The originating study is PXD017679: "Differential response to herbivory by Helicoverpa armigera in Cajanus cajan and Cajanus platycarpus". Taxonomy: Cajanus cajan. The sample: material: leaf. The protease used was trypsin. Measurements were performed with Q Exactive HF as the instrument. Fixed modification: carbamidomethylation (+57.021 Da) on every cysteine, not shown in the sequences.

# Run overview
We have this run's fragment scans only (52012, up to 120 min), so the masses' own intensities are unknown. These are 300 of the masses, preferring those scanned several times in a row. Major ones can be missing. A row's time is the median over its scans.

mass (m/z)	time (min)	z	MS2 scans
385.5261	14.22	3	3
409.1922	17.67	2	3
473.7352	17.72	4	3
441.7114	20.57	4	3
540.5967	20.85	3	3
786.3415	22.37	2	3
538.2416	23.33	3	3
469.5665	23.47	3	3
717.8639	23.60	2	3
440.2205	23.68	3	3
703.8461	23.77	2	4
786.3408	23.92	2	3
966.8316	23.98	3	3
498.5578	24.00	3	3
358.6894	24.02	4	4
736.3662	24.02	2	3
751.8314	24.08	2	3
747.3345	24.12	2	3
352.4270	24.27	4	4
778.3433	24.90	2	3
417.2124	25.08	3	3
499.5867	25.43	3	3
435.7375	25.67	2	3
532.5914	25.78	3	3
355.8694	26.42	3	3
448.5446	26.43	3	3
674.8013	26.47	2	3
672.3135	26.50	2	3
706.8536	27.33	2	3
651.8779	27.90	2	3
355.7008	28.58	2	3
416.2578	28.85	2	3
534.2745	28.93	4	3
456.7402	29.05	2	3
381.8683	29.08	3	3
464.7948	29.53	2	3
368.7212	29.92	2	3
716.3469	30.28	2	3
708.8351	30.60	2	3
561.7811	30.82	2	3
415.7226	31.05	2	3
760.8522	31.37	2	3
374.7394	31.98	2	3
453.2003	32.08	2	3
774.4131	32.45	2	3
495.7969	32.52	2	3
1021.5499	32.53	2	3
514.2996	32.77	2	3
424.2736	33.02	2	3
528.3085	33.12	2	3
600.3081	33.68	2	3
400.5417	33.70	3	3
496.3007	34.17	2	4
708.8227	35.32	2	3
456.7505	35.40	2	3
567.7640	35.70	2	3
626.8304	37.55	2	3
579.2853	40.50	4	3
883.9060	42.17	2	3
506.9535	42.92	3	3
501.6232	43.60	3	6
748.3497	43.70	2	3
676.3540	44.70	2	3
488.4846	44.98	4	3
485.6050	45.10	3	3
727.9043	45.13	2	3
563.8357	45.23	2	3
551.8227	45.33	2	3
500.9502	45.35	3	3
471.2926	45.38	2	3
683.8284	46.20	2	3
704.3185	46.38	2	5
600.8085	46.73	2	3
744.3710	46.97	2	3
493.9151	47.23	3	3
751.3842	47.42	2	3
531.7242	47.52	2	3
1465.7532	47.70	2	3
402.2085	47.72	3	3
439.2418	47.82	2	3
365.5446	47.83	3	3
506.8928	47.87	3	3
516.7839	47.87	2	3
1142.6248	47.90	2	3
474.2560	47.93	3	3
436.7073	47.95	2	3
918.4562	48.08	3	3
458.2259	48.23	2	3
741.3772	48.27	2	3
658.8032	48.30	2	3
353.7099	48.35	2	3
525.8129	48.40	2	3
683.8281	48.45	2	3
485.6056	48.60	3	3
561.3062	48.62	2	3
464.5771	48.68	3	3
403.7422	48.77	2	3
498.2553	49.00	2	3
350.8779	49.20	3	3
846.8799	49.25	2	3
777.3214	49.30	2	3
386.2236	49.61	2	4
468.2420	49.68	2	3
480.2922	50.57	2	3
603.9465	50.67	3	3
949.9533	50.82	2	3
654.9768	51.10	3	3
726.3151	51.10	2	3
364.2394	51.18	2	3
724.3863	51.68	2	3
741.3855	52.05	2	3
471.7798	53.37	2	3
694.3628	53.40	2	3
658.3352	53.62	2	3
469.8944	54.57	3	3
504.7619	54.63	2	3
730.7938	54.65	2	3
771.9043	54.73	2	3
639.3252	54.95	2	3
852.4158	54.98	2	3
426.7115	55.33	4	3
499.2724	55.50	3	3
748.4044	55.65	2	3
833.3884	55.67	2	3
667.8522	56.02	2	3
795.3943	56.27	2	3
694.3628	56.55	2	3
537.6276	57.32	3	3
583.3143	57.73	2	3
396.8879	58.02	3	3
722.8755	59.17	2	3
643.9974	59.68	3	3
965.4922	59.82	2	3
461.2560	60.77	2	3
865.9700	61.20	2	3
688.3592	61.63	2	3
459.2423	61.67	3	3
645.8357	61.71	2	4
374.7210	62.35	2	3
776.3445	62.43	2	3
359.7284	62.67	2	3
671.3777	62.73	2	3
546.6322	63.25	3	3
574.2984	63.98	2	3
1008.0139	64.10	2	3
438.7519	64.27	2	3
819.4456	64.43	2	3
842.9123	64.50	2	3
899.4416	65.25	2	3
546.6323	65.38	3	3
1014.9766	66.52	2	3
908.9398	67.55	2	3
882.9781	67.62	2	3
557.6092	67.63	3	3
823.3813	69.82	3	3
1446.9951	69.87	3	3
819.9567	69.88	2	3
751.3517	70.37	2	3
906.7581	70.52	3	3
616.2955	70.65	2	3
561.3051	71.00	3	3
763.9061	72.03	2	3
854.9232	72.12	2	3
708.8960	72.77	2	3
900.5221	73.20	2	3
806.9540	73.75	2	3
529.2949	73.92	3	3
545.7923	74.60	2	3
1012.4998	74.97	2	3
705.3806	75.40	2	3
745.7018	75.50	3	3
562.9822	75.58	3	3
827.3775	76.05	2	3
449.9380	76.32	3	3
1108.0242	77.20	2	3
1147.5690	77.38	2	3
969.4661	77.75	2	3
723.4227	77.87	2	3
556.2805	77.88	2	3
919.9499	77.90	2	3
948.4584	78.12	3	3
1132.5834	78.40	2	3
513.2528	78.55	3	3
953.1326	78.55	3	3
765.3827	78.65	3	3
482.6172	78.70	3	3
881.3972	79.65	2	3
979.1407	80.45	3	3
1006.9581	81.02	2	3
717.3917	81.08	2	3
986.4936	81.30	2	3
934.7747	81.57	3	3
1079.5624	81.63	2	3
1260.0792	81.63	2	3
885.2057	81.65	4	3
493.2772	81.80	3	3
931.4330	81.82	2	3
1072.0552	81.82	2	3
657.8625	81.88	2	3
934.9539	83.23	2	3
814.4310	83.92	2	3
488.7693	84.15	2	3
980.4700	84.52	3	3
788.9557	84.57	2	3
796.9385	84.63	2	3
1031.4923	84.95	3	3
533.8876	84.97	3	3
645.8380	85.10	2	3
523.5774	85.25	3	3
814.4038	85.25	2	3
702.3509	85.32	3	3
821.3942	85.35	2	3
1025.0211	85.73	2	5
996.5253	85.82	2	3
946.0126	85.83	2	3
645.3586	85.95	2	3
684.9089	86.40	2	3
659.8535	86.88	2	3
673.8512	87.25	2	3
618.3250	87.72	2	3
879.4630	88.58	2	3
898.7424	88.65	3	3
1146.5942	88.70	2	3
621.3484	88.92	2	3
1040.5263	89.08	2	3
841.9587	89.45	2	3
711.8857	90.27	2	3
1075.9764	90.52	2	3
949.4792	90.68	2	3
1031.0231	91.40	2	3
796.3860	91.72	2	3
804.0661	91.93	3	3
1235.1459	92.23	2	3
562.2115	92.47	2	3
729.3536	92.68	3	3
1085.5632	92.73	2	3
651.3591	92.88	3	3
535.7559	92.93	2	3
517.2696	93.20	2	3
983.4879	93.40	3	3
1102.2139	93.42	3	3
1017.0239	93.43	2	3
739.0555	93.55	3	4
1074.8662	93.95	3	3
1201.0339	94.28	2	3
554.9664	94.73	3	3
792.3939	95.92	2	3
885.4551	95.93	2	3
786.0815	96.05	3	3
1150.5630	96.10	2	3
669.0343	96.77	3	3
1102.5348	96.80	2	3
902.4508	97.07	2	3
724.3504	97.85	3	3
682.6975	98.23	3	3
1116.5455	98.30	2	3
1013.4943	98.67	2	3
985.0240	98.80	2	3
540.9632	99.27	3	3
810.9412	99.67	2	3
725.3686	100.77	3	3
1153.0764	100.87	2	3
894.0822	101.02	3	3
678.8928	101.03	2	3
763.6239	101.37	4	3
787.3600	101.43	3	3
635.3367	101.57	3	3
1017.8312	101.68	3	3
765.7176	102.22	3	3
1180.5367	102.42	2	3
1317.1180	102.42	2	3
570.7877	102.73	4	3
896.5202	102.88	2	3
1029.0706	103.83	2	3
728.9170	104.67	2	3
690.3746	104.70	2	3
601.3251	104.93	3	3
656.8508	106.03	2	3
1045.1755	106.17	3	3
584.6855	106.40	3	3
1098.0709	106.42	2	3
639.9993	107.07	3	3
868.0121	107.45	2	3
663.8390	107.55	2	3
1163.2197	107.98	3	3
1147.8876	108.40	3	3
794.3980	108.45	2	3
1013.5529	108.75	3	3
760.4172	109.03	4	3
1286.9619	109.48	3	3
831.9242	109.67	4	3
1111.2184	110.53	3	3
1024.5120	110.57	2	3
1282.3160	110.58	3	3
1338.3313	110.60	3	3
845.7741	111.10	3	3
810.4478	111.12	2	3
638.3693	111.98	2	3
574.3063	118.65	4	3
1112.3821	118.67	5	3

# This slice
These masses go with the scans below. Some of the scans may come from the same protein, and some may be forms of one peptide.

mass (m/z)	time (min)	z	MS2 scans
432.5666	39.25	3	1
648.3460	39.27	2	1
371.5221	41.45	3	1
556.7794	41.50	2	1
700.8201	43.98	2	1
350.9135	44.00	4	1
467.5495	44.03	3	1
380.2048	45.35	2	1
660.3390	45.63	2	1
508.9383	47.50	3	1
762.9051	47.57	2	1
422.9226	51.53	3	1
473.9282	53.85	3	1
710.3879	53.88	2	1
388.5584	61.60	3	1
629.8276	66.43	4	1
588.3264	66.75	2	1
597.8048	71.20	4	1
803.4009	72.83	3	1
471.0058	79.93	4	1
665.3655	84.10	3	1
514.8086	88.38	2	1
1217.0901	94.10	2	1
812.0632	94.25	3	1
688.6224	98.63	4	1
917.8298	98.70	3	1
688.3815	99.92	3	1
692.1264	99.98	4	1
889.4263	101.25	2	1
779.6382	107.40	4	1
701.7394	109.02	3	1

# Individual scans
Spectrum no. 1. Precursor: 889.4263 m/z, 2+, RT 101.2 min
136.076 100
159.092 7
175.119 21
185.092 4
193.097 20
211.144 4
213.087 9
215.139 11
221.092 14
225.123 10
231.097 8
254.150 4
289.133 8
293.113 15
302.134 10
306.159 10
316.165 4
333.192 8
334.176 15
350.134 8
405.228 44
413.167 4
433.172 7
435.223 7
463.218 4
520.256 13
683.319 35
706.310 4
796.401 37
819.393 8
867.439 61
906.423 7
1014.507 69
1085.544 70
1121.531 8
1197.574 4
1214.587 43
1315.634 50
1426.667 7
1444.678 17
Candidates: {"LGYETEAFAIYDVMR": 0.99}
Source protein: ATP-dependent Clp protease proteolytic subunit (KK1_026662, A0A151S9M7)
Marked peaks:
136.08 → Imm-Y
1085.54 → y9
1014.51 → y8
867.44 → y7
1315.63 → y11
405.23 → y3
1214.59 → y10
796.40 → y6
683.32 → y5
175.12 → y1
193.10 → internal-GY-CO
1444.68 → y12
293.11 → internal-YE
334.18 → b3
221.09 → internal-GY
520.26 → y4
306.16 → y2
302.13 → internal-TEA
213.09 → internal-ET-H2O
289.13 → y2-NH3
231.10 → internal-ET
350.13 → internal-GYE
1426.67 → y12-H2O
435.22 → a4
316.17 → b3-H2O
463.22 → b4

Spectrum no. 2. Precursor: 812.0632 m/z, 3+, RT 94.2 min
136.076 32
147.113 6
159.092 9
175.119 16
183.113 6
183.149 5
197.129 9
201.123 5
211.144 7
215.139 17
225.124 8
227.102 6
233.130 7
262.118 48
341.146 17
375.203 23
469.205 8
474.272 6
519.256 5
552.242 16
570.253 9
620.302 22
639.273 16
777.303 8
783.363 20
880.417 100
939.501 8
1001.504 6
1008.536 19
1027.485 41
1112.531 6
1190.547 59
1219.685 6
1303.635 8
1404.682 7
Candidates: {"FNIVSPGADQTIYFPYTETNR picked at isotope +1": 0.99}
Source protein: Sucrose synthase (KK1_004072, A0A151SSH8)
Marked peaks:
880.42 → y7
1190.55 → y9
262.12 → b2
1027.49 → y8
136.08 → Imm-Y
375.20 → b3
620.30 → y5
783.36 → y6
341.15 → internal-PGAD
215.14 → internal-TI
175.12 → y1
197.13 → internal-TI-H2O
570.25 → internal-PGADQT
469.21 → internal-PGADQ
1303.64 → y10
1404.68 → y11
474.27 → b4
1112.53 → b11-H2O
519.26 → y4

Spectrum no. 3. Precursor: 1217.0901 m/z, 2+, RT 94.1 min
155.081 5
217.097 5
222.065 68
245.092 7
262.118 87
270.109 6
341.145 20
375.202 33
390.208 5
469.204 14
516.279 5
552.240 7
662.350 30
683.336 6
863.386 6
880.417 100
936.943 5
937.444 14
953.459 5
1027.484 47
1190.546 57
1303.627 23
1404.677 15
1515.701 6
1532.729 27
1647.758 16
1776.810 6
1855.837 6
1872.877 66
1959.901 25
Candidates: {"FNIVSPGADQTIYFPYTETNR": 0.99}
Source protein: Sucrose synthase (KK1_004072, A0A151SSH8)
Marked peaks:
880.42 → y7
262.12 → b2
1872.88 → y16
1190.55 → y9
1027.48 → y8
375.20 → b3
1532.73 → y12
1959.90 → y17
1303.63 → y10
341.15 → internal-PGAD
1647.76 → y13
1404.68 → y11
469.20 → internal-PGADQ
245.09 → b2-NH3
1515.70 → y12-NH3
1855.84 → y16-NH3
863.39 → y7-NH3
936.94 → y16^2
155.08 → internal-PG
390.21 → y3

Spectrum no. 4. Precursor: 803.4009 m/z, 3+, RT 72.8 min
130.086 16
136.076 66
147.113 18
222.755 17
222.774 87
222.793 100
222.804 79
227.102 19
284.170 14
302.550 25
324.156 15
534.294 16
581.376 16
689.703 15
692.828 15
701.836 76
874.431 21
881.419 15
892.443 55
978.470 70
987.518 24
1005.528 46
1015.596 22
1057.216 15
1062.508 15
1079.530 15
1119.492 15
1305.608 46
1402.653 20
Candidates: {"KAEEYLGTIPPETPYSAFEHK picked at isotope +1": 0.90}
Source protein: Sucrose synthase (KK1_004072, A0A151SSH8)
Marked peaks:
701.84 → y12^2
978.47 → y8
136.08 → Imm-Y
892.44 → b8
1005.53 → b9
1305.61 → y11
987.52 → b9-H2O
874.43 → b8-H2O
1402.65 → y12
227.10 → internal-PE
147.11 → y1
130.09 → y1-NH3
1062.51 → b19^2
692.83 → y12-H2O^2
881.42 → y7
1079.53 → y9
324.16 → internal-PPE
284.17 → y2

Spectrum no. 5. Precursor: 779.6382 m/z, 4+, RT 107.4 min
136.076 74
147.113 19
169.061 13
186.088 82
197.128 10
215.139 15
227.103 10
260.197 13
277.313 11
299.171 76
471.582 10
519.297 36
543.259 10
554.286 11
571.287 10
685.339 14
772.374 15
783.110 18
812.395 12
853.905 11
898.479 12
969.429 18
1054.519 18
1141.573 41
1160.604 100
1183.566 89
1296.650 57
Candidates: {"LTSFHPEIEELLYSSVENEEHICVLK": 0.99}
Source protein: Sucrose synthase (KK1_004072, A0A151SSH8)
Marked peaks:
1183.57 → b10
136.08 → Imm-Y
1296.65 → b11
1141.57 → y9
519.30 → y4
147.11 → y1
1054.52 → b9
215.14 → b2
772.37 → y13^2
685.34 → y11^2
260.20 → y2
898.48 → y7
812.40 → b7
853.91 → y14^2
197.13 → b2-H2O
571.29 → y9^2
227.10 → internal-PE

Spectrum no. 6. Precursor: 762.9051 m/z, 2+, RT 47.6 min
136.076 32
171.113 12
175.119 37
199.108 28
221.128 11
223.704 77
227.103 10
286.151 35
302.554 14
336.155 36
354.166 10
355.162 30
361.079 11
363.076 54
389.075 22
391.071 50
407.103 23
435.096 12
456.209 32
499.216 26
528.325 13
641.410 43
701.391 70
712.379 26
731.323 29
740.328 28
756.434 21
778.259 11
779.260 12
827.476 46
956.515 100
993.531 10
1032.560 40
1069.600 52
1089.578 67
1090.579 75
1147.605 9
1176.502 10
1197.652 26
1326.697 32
Candidates: {"TPEQIEADIQRPK": 0.99}
Source protein: ATP-dependent Clp protease proteolytic subunit (KK1_026662, A0A151S9M7)
Marked peaks:
956.52 → y8
1069.60 → y9
827.48 → y7
641.41 → y5
1326.70 → y11
456.21 → b4
355.16 → internal-PEQ
199.11 → b2
1197.65 → y10
712.38 → y12^2
756.43 → y6
528.33 → y4
171.11 → a2

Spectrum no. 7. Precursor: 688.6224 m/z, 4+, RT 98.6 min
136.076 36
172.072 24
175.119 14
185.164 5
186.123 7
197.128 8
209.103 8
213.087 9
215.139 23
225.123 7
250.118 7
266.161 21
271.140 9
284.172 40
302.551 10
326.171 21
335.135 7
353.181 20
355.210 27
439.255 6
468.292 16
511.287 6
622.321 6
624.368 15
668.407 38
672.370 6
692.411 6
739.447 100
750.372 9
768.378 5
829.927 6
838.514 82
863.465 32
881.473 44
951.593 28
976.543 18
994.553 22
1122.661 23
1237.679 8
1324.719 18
Candidates: {"ELQGKPDLIVGNYSDGNIVASLLAHK": 0.99}
Source protein: Sucrose synthase (KK1_004072, A0A151SSH8)
Marked peaks:
739.45 → y7
838.51 → y8
881.47 → b8
284.17 → y2
668.41 → y6
136.08 → Imm-Y
863.47 → b8-H2O
951.59 → y9
355.21 → y3
172.07 → internal-GN
215.14 → a2
1122.66 → y11
994.55 → b9
266.16 → y2-H2O
326.17 → internal-PDL
353.18 → b3-H2O
976.54 → b9-H2O
1324.72 → y13
468.29 → y4
271.14 → internal-VGN
213.09 → internal-PD
750.37 → b7-H2O
1237.68 → y12
209.10 → internal-AH
225.12 → b2-H2O
186.12 → internal-GK
335.14 → internal-GNY
829.93 → y16^2
439.26 → internal-PDLI
768.38 → b7

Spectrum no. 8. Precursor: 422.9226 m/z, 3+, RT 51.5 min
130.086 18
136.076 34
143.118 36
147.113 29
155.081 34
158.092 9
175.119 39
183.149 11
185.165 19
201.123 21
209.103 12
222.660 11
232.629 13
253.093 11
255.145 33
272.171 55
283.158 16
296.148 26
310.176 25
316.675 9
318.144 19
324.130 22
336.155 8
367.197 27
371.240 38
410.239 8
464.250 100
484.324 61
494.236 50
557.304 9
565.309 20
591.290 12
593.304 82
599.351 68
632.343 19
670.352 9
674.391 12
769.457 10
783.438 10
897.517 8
Candidates: {"IKQQGLDIVPR": 0.99}
Source protein: Sucrose synthase (KK1_004072, A0A151SSH8)
Marked peaks:
599.35 → y5
484.32 → y4
272.17 → y2
175.12 → y1
371.24 → y3
255.15 → y2-NH3
783.44 → b7
769.46 → y7
158.09 → y1-NH3
897.52 → y8
Apparently also in the isolation window: AVAHDVPIPGYK [z=3] - y1 147.11, y2 310.18, y3 367.20, y4 464.25, b5 494.24, b6 593.30, y6 674.39

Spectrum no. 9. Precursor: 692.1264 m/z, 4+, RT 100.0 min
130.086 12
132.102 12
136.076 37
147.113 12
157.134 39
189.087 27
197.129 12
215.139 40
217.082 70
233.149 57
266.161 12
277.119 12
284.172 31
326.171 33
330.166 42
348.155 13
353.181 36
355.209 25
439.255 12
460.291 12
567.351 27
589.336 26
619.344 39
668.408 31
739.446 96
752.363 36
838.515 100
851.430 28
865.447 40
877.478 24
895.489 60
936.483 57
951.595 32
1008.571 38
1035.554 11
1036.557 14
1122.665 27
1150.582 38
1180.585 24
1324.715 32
Candidates: {"ELQAKPDLIVGNYSDGNIVASLLAHK": 0.90}
Source protein: a variant or close relative of Sucrose synthase (KK1_004072, A0A151SSH8)
Marked peaks:
838.52 → y8
739.45 → y7
895.49 → b8
215.14 → a2
619.34 → y12^2
1008.57 → b9
136.08 → Imm-Y
353.18 → b3-H2O
326.17 → internal-PDL
1324.72 → y13
951.60 → y9
284.17 → y2
668.41 → y6
1122.67 → y11
355.21 → y3
877.48 → b8-H2O
130.09 → y1-NH3
266.16 → y2-H2O
439.26 → internal-PDLI
147.11 → y1
Apparently also in the isolation window: AIKFEFEAVDTI [z=2] - y1 132.10, y2 233.15, b4 460.29, b5 589.34, b7 865.45, b8 936.48, b9 1035.55, b10 1150.58

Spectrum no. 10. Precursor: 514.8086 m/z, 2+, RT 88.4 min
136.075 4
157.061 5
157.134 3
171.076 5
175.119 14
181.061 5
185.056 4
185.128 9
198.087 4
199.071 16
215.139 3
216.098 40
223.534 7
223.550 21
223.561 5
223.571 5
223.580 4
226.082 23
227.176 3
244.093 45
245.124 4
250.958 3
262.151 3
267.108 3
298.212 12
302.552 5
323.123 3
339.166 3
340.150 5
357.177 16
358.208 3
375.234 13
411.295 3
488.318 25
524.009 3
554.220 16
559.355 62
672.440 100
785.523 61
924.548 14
Candidates: {"NEILALLSR": 0.65, "NEIIALLSR": 0.30}
Source protein: Sucrose synthase (KK1_004072, A0A151SSH8)
Marked peaks (best match):
672.44 → y6
559.36 → y5
785.52 → y7
244.09 → b2
216.10 → a2
488.32 → y4
226.08 → b2-H2O
357.18 → b3
175.12 → y1
375.23 → y3
298.21 → internal-ILA
185.13 → internal-LA
340.15 → b3-NH3
245.12 → y2-NH3
262.15 → y2
157.13 → internal-LA-CO
358.21 → y3-NH3
411.30 → internal-ILAL
227.18 → internal-IL
339.17 → b3-H2O

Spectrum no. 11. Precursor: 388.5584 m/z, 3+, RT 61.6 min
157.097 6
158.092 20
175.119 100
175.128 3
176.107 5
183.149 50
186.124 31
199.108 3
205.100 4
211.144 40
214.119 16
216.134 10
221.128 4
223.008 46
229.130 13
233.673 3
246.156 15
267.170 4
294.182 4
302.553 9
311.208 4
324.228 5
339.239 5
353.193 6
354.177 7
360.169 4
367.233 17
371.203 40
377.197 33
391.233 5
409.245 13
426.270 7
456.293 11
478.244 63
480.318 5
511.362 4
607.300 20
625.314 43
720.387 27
Candidates: {"SKPIIFTMAR": 0.99}
Source protein: Sucrose synthase (KK1_004072, A0A151SSH8)
Marked peaks:
175.12 → y1
478.24 → y4
183.15 → internal-PI-CO
625.31 → y5
211.14 → internal-PI
377.20 → y3
720.39 → y6-H2O
607.30 → y5-H2O
158.09 → y1-NH3
246.16 → y2
229.13 → y2-NH3
409.25 → b4-NH3
216.13 → b2
426.27 → b4
157.10 → b3^2
324.23 → internal-PII
339.24 → internal-KPI
360.17 → y3-NH3
199.11 → b2-NH3

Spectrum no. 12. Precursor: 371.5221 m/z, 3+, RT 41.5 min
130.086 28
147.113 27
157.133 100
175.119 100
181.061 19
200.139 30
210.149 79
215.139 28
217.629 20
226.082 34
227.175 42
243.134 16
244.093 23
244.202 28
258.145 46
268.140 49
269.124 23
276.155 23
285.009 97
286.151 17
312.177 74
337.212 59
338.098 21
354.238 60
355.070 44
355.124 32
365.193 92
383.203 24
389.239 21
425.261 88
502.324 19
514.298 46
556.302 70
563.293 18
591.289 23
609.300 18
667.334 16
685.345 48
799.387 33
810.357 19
Candidates: {"ALENEMLHR": 0.99}
Source protein: Sucrose synthase (KK1_004072, A0A151SSH8)
Marked peaks:
175.12 → y1
157.13 → a2
425.26 → y3
312.18 → y2
556.30 → y4
685.35 → y5
799.39 → y6
667.33 → y5-H2O
Apparently also in the isolation window: ERPPELLEK [z=3] - y1 147.11, y2 276.16, b2 286.15, b3 383.20, y3 389.24, y4 502.32, b5 609.30

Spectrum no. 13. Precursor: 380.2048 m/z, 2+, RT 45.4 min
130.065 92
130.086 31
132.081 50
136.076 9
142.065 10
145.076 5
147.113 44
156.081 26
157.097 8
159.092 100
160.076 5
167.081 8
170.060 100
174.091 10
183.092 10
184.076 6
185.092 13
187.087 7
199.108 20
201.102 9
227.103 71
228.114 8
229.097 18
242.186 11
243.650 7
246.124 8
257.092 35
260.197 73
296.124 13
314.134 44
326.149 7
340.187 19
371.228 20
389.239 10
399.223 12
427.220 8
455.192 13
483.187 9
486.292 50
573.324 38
Candidates: unassigned

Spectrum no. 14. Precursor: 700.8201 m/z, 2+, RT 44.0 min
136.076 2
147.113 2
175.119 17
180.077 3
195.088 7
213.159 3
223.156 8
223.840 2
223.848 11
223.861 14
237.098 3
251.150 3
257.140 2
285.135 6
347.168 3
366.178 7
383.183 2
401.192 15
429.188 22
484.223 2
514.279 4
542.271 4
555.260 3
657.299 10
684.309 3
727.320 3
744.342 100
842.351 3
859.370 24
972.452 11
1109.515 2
Candidates: {"SGFHIDPYHGDR": 0.99}
Source protein: Sucrose synthase (KK1_004072, A0A151SSH8)
Marked peaks:
744.34 → y6
859.37 → y7
429.19 → b4
175.12 → y1
401.19 → a4
972.45 → y8
657.30 → b6
223.16 → internal-HI-CO
195.09 → internal-HG
366.18 → internal-HID
285.14 → internal-FH
542.27 → b5
514.28 → a5
251.15 → internal-HI
347.17 → y3
727.32 → y6-NH3
555.26 → y9^2
1109.52 → y9
257.14 → internal-FH-CO
136.08 → Imm-Y
484.22 → y4

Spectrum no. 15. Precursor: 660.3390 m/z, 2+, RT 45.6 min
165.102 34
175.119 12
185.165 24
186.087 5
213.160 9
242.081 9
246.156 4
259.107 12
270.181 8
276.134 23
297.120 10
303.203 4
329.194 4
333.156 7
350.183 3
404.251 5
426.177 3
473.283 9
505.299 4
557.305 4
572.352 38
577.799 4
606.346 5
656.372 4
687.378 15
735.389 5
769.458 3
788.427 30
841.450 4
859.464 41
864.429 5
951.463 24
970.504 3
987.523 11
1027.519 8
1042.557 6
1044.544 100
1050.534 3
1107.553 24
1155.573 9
Candidates: {"FQGQATDVNLAR": 0.99}
Source protein: ATP-dependent Clp protease proteolytic subunit (KK1_026662, A0A151S9M7)
Marked peaks:
1044.54 → y10
859.46 → y8
572.35 → y5
788.43 → y7
276.13 → b2
687.38 → y6
175.12 → y1
259.11 → b2-NH3
987.52 → y9
473.28 → y4
1155.57 → y11-NH3
1027.52 → y10-NH3
333.16 → b3
186.09 → internal-QG
577.80 → y11-H2O^2
841.45 → y8-H2O
246.16 → y2
970.50 → y9-NH3

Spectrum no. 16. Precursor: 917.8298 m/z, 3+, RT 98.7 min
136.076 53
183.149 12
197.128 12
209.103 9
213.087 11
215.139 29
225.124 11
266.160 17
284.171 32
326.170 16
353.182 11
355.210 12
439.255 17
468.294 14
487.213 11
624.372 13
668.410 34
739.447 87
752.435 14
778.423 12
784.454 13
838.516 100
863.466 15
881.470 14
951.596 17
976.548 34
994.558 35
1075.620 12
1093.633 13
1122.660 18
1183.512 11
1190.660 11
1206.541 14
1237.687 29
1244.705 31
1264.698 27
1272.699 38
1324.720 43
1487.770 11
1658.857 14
Same neutral mass as scan 7, in a different charge state and at about the same time. Shared peaks include scan 7's y4, y6, y7, y8, y9, y11, y12 and y13.
Candidates: {"ELQGKPDLIVGNYSDGNIVASLLAHK": 0.99}
Source protein: Sucrose synthase (KK1_004072, A0A151SSH8)
Marked peaks:
838.52 → y8
739.45 → y7
136.08 → Imm-Y
1324.72 → y13
994.56 → b9
976.55 → b9-H2O
668.41 → y6
284.17 → y2
215.14 → a2
1237.69 → y12
1264.70 → b12
1122.66 → y11
951.60 → y9
439.26 → internal-PDLI
266.16 → y2-H2O
326.17 → internal-PDL
863.47 → b8-H2O
881.47 → b8
468.29 → y4
1658.86 → y16
1093.63 → b10
1075.62 → b10-H2O
355.21 → y3
213.09 → internal-PD
1487.77 → y14
225.12 → b2-H2O
353.18 → b3-H2O
209.10 → internal-AH

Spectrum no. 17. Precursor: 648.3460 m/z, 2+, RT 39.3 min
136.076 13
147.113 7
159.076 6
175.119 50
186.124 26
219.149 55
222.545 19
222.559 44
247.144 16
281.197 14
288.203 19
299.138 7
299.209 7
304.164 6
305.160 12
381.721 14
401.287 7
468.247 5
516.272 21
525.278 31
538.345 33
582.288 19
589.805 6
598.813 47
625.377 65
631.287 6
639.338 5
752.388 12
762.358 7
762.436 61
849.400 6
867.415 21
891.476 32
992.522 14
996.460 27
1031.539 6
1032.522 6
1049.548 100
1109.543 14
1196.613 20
Candidates: {"VFGTEHSHILR": 0.99}
Source protein: Sucrose synthase (KK1_004072, A0A151SSH8)
Marked peaks:
1049.55 → y9
625.38 → y5
762.44 → y6
219.15 → a2
175.12 → y1
598.81 → y10^2
538.35 → y4
891.48 → y7
525.28 → y9^2
516.27 → y9-H2O^2
1196.61 → y10
288.20 → y2
247.14 → b2
381.72 → y6^2
992.52 → y8
401.29 → y3
304.16 → b3
1031.54 → y9-H2O
1032.52 → y9-NH3
589.81 → y10-H2O^2
159.08 → internal-GT
639.34 → precursor-H2O^2

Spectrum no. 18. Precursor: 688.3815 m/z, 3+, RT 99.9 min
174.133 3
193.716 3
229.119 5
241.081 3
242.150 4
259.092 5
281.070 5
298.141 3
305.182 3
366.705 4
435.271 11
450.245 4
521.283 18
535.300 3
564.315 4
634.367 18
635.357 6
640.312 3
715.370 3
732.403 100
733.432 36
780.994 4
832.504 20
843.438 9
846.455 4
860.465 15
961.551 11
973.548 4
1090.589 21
Candidates: {"VNVHALVVEELQPAEFLR": 0.99}
Source protein: Sucrose synthase (KK1_004072, A0A151SSH8)
Marked peaks:
732.40 → y6
733.43 → b7
1090.59 → b10
832.50 → b8
634.37 → b6
521.28 → b5
860.47 → y7
435.27 → y3
961.55 → b9
843.44 → y7-NH3
635.36 → y5
259.09 → internal-EE
229.12 → internal-VE
973.55 → y8
450.25 → b4
366.71 → y6^2
564.32 → y4
242.15 → internal-LQ
241.08 → internal-EE-H2O
298.14 → internal-PAE

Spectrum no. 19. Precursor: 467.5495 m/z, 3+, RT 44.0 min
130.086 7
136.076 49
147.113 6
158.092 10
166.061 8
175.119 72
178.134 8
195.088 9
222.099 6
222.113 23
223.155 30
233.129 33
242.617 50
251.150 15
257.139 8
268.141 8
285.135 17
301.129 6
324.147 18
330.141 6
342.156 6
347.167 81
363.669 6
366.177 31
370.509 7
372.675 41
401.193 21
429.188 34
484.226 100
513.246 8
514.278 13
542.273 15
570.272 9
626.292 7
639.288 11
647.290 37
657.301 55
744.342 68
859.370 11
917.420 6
The same neutral mass as scan 14, in a different charge state and at about the same time. Recurring here: scan 14's b4, b5, b6, y1, y3, y4, y6 and y7.
Candidates: {"SGFHIDPYHGDR": 0.99}
Source protein: Sucrose synthase (KK1_004072, A0A151SSH8)
Marked peaks:
484.23 → y4
347.17 → y3
175.12 → y1
744.34 → y6
657.30 → b6
242.62 → y4^2
136.08 → Imm-Y
372.68 → y6^2
647.29 → y5
429.19 → b4
366.18 → internal-HID
223.16 → internal-HI-CO
401.19 → a4
324.15 → y5^2
285.14 → internal-FH
251.15 → internal-HI
542.27 → b5
514.28 → a5
859.37 → y7
639.29 → b6-H2O
158.09 → y1-NH3
195.09 → internal-HG
513.25 → internal-FHID
257.14 → internal-FH-CO
370.51 → y9^3
330.14 → y3-NH3
917.42 → b8
342.16 → internal-GFH
363.67 → y6-H2O^2
301.13 → internal-YH

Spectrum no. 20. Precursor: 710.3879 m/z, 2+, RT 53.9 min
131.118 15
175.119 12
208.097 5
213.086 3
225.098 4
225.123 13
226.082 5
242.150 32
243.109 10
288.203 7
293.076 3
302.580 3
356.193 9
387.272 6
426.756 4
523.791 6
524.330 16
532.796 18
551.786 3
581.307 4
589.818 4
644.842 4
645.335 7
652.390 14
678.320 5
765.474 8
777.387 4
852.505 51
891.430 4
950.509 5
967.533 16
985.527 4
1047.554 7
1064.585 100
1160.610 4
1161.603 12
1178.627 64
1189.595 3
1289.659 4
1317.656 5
Candidates: {"IQNPDSLQHVLR": 0.99}
Source protein: Sucrose synthase (KK1_004072, A0A151SSH8)
Marked peaks:
1064.59 → y9
1178.63 → y10
852.51 → y7
242.15 → b2
532.80 → y9^2
967.53 → y8
524.33 → y4
652.39 → y5
225.12 → b2-NH3
1161.60 → y10-NH3
175.12 → y1
243.11 → internal-QN
356.19 → b3
765.47 → y6
288.20 → y2
645.34 → y11-NH3^2
1047.55 → y9-NH3
387.27 → y3
523.79 → y9-H2O^2
678.32 → internal-PDSLQH
950.51 → y8-NH3
589.82 → y10^2
581.31 → y10-NH3^2
644.84 → y11-H2O^2
426.76 → y7^2
1160.61 → y10-H2O
1289.66 → y11-NH3
213.09 → internal-PD

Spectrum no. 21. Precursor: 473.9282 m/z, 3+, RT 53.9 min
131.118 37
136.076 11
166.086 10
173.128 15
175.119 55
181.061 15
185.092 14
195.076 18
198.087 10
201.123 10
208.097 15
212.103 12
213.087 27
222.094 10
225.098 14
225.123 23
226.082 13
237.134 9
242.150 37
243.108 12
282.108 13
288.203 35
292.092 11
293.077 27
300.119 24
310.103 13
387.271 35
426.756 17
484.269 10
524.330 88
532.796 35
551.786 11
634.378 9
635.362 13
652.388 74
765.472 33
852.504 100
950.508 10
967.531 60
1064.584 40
The same neutral mass as scan 20, at another charge and at about the same time. The peaks in common include that scan's y4, y5, y6, y7, y7^2, y8, y9 and y9^2.
Candidates: {"IQNPDSLQHVLR": 0.99}
Source protein: Sucrose synthase (KK1_004072, A0A151SSH8)
Marked peaks:
852.50 → y7
524.33 → y4
652.39 → y5
967.53 → y8
175.12 → y1
1064.58 → y9
242.15 → b2
387.27 → y3
532.80 → y9^2
288.20 → y2
765.47 → y6
213.09 → internal-PD
300.12 → internal-PDS
225.12 → b2-NH3
426.76 → y7^2
173.13 → internal-SL-CO
185.09 → internal-PD-CO
635.36 → y5-NH3
282.11 → internal-PDS-H2O
243.11 → internal-QN
212.10 → internal-NP
484.27 → y8^2
950.51 → y8-NH3
201.12 → internal-SL
237.13 → internal-HV

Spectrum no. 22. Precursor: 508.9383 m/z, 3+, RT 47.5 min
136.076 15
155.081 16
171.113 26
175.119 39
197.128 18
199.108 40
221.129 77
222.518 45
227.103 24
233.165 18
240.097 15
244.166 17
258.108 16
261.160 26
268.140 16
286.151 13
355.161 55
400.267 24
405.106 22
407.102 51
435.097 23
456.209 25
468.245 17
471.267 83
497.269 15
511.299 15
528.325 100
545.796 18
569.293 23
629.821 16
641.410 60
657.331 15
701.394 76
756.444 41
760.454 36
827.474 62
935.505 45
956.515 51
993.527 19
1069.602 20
The same neutral mass as scan 6, in a different charge state and at about the same time. Shared peaks include scan 6's b2, b4, y4, y5, y6, y7, y8 and y9.
Candidates: {"TPEQIEADIQRPK": 0.99}
Source protein: ATP-dependent Clp protease proteolytic subunit (KK1_026662, A0A151S9M7)
Marked peaks:
528.33 → y4
827.47 → y7
641.41 → y5
355.16 → internal-PEQ
956.52 → y8
756.44 → y6
199.11 → b2
171.11 → a2
456.21 → b4
400.27 → y3
569.29 → b5
1069.60 → y9
244.17 → y2
468.25 → internal-PEQI
511.30 → y4-NH3

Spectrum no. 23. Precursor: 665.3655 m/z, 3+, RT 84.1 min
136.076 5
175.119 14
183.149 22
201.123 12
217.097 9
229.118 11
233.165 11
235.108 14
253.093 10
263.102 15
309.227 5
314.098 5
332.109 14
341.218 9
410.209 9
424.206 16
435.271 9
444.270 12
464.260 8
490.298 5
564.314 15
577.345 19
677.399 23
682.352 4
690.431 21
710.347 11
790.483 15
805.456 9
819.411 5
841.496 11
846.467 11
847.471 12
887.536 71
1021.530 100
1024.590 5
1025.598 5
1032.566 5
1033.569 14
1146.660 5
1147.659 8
Candidates: {"LFHDKESLHPLLEFLR": 0.90}
Source protein: Sucrose synthase (KK1_004072, A0A151SSH8)
Marked peaks:
887.54 → y7
677.40 → y5
564.31 → y4
790.48 → y6
175.12 → y1
444.27 → y7^2
233.17 → a2
435.27 → y3
1025.60 → y8 iso1
1024.59 → y8

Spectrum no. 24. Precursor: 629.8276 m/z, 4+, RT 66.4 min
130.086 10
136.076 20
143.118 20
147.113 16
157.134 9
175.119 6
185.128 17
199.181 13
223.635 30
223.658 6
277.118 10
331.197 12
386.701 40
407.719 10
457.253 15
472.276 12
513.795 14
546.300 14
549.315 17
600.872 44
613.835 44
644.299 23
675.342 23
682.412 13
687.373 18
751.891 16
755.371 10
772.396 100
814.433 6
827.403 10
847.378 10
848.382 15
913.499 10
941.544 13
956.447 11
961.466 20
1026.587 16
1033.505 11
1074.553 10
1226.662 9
Candidates: {"GILQHHQVIAEFEEIPEENRK": 0.99}
Source protein: a variant or close relative of Sucrose synthase (KK1_004072, A0A151SSH8)
Marked peaks:
772.40 → y6
613.84 → b11^2
386.70 → y6^2
675.34 → y5
143.12 → a2
687.37 → b12^2
185.13 → internal-IA
549.32 → b5
751.89 → b13^2
147.11 → y1
1026.59 → b9
457.25 → b8^2
546.30 → y4
513.80 → b9^2
755.37 → y6-NH3
277.12 → internal-EF
407.72 → b7^2
913.50 → b8
130.09 → y1-NH3
1226.66 → b11
157.13 → internal-IA-CO
814.43 → b7

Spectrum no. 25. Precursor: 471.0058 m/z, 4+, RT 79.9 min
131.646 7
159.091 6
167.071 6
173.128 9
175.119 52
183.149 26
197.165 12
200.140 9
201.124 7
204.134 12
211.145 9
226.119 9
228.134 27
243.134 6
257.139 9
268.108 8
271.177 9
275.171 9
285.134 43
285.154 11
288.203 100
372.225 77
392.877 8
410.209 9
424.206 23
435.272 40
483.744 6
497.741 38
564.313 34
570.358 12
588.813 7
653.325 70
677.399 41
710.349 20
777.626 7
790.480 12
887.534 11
Against scan 23, this peptide measures about 113.08 Da lighter. Recurring here: scan 23's y1, y3, y4, y5, y6 and y7.
Candidates: {"FHDKESLHPLLEFLR": 0.99}
Source protein: Sucrose synthase (KK1_004072, A0A151SSH8)
Marked peaks:
288.20 → y2
175.12 → y1
285.13 → b2
677.40 → y5
435.27 → y3
497.74 → b8^2
564.31 → y4
183.15 → internal-PL-CO
790.48 → y6
887.53 → y7
257.14 → a2
173.13 → internal-SL-CO
271.18 → y2-NH3
211.15 → internal-PL
201.12 → internal-SL
243.13 → internal-LE

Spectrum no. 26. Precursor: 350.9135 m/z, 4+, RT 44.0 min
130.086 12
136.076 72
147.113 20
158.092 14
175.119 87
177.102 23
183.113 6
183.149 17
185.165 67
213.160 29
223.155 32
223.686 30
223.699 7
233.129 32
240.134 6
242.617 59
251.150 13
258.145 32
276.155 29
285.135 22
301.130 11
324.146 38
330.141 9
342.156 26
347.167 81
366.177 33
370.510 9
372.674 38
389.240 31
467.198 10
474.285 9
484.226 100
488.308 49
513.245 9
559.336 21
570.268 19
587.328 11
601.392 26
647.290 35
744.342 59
The same neutral mass as scan 14, at another charge and at about the same time. The peaks in common include scan 14's y1, y3, y4 and y6.
Candidates: {"SGFHIDPYHGDR": 0.99}
Source protein: Sucrose synthase (KK1_004072, A0A151SSH8)
Marked peaks:
484.23 → y4
175.12 → y1
347.17 → y3
136.08 → Imm-Y
242.62 → y4^2
744.34 → y6
372.67 → y6^2
324.15 → y5^2
647.29 → y5
366.18 → internal-HID
223.16 → internal-HI-CO
342.16 → internal-GFH
285.14 → internal-FH
158.09 → y1-NH3
251.15 → internal-HI
301.13 → internal-YH
467.20 → y4-NH3
513.25 → internal-FHID
370.51 → y9^3
330.14 → y3-NH3

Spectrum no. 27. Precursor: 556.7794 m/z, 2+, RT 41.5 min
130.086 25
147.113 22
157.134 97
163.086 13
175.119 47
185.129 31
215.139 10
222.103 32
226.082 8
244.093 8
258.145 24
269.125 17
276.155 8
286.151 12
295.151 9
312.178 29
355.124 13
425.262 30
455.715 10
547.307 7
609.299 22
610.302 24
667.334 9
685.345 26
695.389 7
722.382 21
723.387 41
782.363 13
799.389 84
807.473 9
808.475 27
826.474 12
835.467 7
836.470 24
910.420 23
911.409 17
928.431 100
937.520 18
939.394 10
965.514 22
Same neutral mass as scan 12, at another charge and at about the same time. The peaks in common include that scan's y1, y2, y3, y5 and y6.
Candidates: {"ALENEMLHR": 0.99}
Source protein: Sucrose synthase (KK1_004072, A0A151SSH8)
Marked peaks:
928.43 → y7
157.13 → a2
799.39 → y6
175.12 → y1
185.13 → b2
425.26 → y3
312.18 → y2
685.35 → y5
910.42 → y7-H2O
911.41 → y7-NH3
782.36 → y6-NH3
455.72 → y7-H2O^2
667.33 → y5-H2O
295.15 → y2-NH3
244.09 → internal-EN
226.08 → internal-EN-H2O

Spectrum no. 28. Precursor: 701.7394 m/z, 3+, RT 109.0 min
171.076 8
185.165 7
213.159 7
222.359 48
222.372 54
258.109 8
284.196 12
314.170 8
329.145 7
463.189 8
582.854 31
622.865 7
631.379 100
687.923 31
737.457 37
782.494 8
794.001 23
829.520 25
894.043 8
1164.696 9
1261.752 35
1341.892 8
Candidates: {"STQEAIVLPPWVALAVRPR": 0.90}
Source protein: Sucrose synthase (KK1_004072, A0A151SSH8)
Marked peaks:
631.38 → y11^2
737.46 → y13^2
1261.75 → y11
687.92 → y12^2
582.85 → y10^2
829.52 → y15^2
794.00 → y14^2
284.20 → internal-AIV
1164.70 → y10
314.17 → internal-EAI
171.08 → b2-H2O
258.11 → internal-QE
894.04 → y16^2
782.49 → y7
622.87 → y11-NH3^2
213.16 → internal-IV
329.15 → internal-QEA
185.17 → internal-IV-CO

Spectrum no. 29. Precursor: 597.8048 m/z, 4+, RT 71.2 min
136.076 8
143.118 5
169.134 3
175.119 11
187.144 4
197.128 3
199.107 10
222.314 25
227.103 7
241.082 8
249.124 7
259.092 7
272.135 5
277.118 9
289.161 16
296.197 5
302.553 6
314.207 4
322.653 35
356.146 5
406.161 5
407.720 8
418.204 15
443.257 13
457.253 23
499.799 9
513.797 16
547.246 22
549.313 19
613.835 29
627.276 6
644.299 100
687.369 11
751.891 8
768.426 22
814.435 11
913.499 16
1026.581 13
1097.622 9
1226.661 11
Against scan 24, this peptide measures about 128.09 Da lighter. The peaks in common include scan 24's b8, b8^2, b9, b9^2, b11, b11^2, b12^2 and b13^2. Shifted by that mass, divided by the ion's charge: scan 24's y4 to 418.20 (y3 here), y5 to 547.25 (y4 here), y6 to 644.30 (y5 here), y6^2 to 322.65 (y5^2 here).
Candidates: {"GILQHHQVIAEFEEIPEENR": 0.99}
Source protein: Sucrose synthase (KK1_004072, A0A151SSH8)
Marked peaks:
644.30 → y5
322.65 → y5^2
613.84 → b11^2
457.25 → b8^2
547.25 → y4
549.31 → b5
913.50 → b8
289.16 → y2
513.80 → b9^2
418.20 → y3
1026.58 → b9
687.37 → b12^2
175.12 → y1
814.44 → b7
1226.66 → b11
199.11 → internal-PE-CO
277.12 → internal-EF
1097.62 → b10
241.08 → internal-EE-H2O
751.89 → b13^2
407.72 → b7^2
259.09 → internal-EE
249.12 → internal-EF-CO
227.10 → internal-PE
627.28 → y5-NH3
272.14 → y2-NH3
406.16 → internal-EFE
143.12 → a2
356.15 → internal-PEE

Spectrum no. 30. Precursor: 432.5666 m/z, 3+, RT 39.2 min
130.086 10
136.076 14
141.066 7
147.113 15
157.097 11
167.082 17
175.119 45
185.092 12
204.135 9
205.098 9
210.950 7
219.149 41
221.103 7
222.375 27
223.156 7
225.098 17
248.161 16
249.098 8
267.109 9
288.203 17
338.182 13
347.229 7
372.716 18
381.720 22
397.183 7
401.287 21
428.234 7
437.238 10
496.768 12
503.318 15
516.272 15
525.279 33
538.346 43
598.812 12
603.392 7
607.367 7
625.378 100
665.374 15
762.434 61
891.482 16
Same neutral mass as scan 17, at another charge and at about the same time. The peaks in common include scan 17's y3, y4, y5, y6, y6^2, y7, y9^2 and y10^2.
Candidates: {"VFGTEHSHILR": 0.99}
Source protein: Sucrose synthase (KK1_004072, A0A151SSH8)
Marked peaks:
625.38 → y5
762.43 → y6
175.12 → y1
538.35 → y4
219.15 → a2
525.28 → y9^2
381.72 → y6^2
401.29 → y3
372.72 → y6-H2O^2
288.20 → y2
225.10 → internal-HS
891.48 → y7
516.27 → y9-H2O^2
338.18 → internal-SHI
496.77 → y8^2
598.81 → y10^2
437.24 → y7-H2O^2
205.10 → internal-FG
267.11 → internal-EH
249.10 → internal-EH-H2O
607.37 → y5-H2O

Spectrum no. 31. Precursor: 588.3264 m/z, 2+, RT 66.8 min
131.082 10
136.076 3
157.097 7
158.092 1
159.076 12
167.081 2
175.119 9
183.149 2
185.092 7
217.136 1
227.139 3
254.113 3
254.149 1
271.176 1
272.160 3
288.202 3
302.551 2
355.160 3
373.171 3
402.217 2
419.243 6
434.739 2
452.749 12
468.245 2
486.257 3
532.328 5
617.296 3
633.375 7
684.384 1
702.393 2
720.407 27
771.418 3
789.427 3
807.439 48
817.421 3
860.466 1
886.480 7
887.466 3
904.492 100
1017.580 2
Candidates: {"SALPSSTIMIR": 0.99}
Source protein: ATP-dependent Clp protease proteolytic subunit (KK1_026662, A0A151S9M7)
Marked peaks:
904.49 → y8
807.44 → y7
720.41 → y6
159.08 → b2
452.75 → y8^2
131.08 → a2
175.12 → y1
633.38 → y5
157.10 → internal-PS-CO
886.48 → y8-H2O
185.09 → internal-PS
419.24 → y3
532.33 → y4
887.47 → y8-NH3
272.16 → b3
288.20 → y2
789.43 → y7-H2O
617.30 → internal-PSSTIM
373.17 → internal-PSST
486.26 → internal-PSSTI
402.22 → y3-NH3
167.08 → internal-PS-H2O
1017.58 → y9
702.39 → y6-H2O
158.09 → y1-NH3
271.18 → y2-NH3
254.15 → b3-H2O

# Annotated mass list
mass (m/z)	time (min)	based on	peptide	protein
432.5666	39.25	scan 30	VFGTEHSHILR	Sucrose synthase (A0A151SSH8)
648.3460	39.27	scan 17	VFGTEHSHILR	Sucrose synthase (A0A151SSH8)
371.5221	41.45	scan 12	ALENEMLHR	Sucrose synthase (A0A151SSH8)
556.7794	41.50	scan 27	ALENEMLHR	Sucrose synthase (A0A151SSH8)
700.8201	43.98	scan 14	SGFHIDPYHGDR	Sucrose synthase (A0A151SSH8)
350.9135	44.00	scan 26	SGFHIDPYHGDR	Sucrose synthase (A0A151SSH8)
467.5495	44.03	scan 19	SGFHIDPYHGDR	Sucrose synthase (A0A151SSH8)
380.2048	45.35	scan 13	not assigned	-
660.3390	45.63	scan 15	FQGQATDVNLAR	ATP-dependent Clp protease proteolytic subunit (A0A151S9M7)
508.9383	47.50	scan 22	TPEQIEADIQRPK	ATP-dependent Clp protease proteolytic subunit (A0A151S9M7)
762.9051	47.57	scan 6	TPEQIEADIQRPK	ATP-dependent Clp protease proteolytic subunit (A0A151S9M7)
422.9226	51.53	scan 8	IKQQGLDIVPR	Sucrose synthase (A0A151SSH8)
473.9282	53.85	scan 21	IQNPDSLQHVLR	Sucrose synthase (A0A151SSH8)
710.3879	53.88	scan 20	IQNPDSLQHVLR	Sucrose synthase (A0A151SSH8)
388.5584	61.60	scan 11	SKPIIFTMAR	Sucrose synthase (A0A151SSH8)
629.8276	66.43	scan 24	GILQHHQVIAEFEEIPEENRK	a variant or close relative of Sucrose synthase (A0A151SSH8)
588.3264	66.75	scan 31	SALPSSTIMIR	ATP-dependent Clp protease proteolytic subunit (A0A151S9M7)
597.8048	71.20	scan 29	GILQHHQVIAEFEEIPEENR	Sucrose synthase (A0A151SSH8)
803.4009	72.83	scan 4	KAEEYLGTIPPETPYSAFEHK picked at isotope +1	Sucrose synthase (A0A151SSH8)
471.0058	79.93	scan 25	FHDKESLHPLLEFLR	Sucrose synthase (A0A151SSH8)
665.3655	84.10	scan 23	LFHDKESLHPLLEFLR	Sucrose synthase (A0A151SSH8)
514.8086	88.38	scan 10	NEILALLSR (I or L uncertain)	Sucrose synthase (A0A151SSH8)
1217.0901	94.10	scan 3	FNIVSPGADQTIYFPYTETNR	Sucrose synthase (A0A151SSH8)
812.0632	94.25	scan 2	FNIVSPGADQTIYFPYTETNR picked at isotope +1	Sucrose synthase (A0A151SSH8)
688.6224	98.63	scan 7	ELQGKPDLIVGNYSDGNIVASLLAHK	Sucrose synthase (A0A151SSH8)
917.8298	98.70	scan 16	ELQGKPDLIVGNYSDGNIVASLLAHK	Sucrose synthase (A0A151SSH8)
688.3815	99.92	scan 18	VNVHALVVEELQPAEFLR	Sucrose synthase (A0A151SSH8)
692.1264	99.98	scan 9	ELQAKPDLIVGNYSDGNIVASLLAHK	a variant or close relative of Sucrose synthase (A0A151SSH8)
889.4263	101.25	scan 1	LGYETEAFAIYDVMR	ATP-dependent Clp protease proteolytic subunit (A0A151S9M7)
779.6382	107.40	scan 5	LTSFHPEIEELLYSSVENEEHICVLK	Sucrose synthase (A0A151SSH8)
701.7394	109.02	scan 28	STQEAIVLPPWVALAVRPR	Sucrose synthase (A0A151SSH8)

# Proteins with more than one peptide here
- Scans 1, 6, 15, 22 and 31: 4 peptides of ATP-dependent Clp protease proteolytic subunit (KK1_026662, A0A151S9M7). These scans cover residues 160-174, 205-215, 221-232 and 253-265 of its 303 residues.
- Scans 2, 3, 4, 5, 7, 8, 9, 10, 11, 12, 14, 16, 17, 18, 19, 20, 21, 23, 24, 25, 26, 27, 28, 29 and 30: 18 peptides of Sucrose synthase (KK1_004072, A0A151SSH8) or of its close relatives.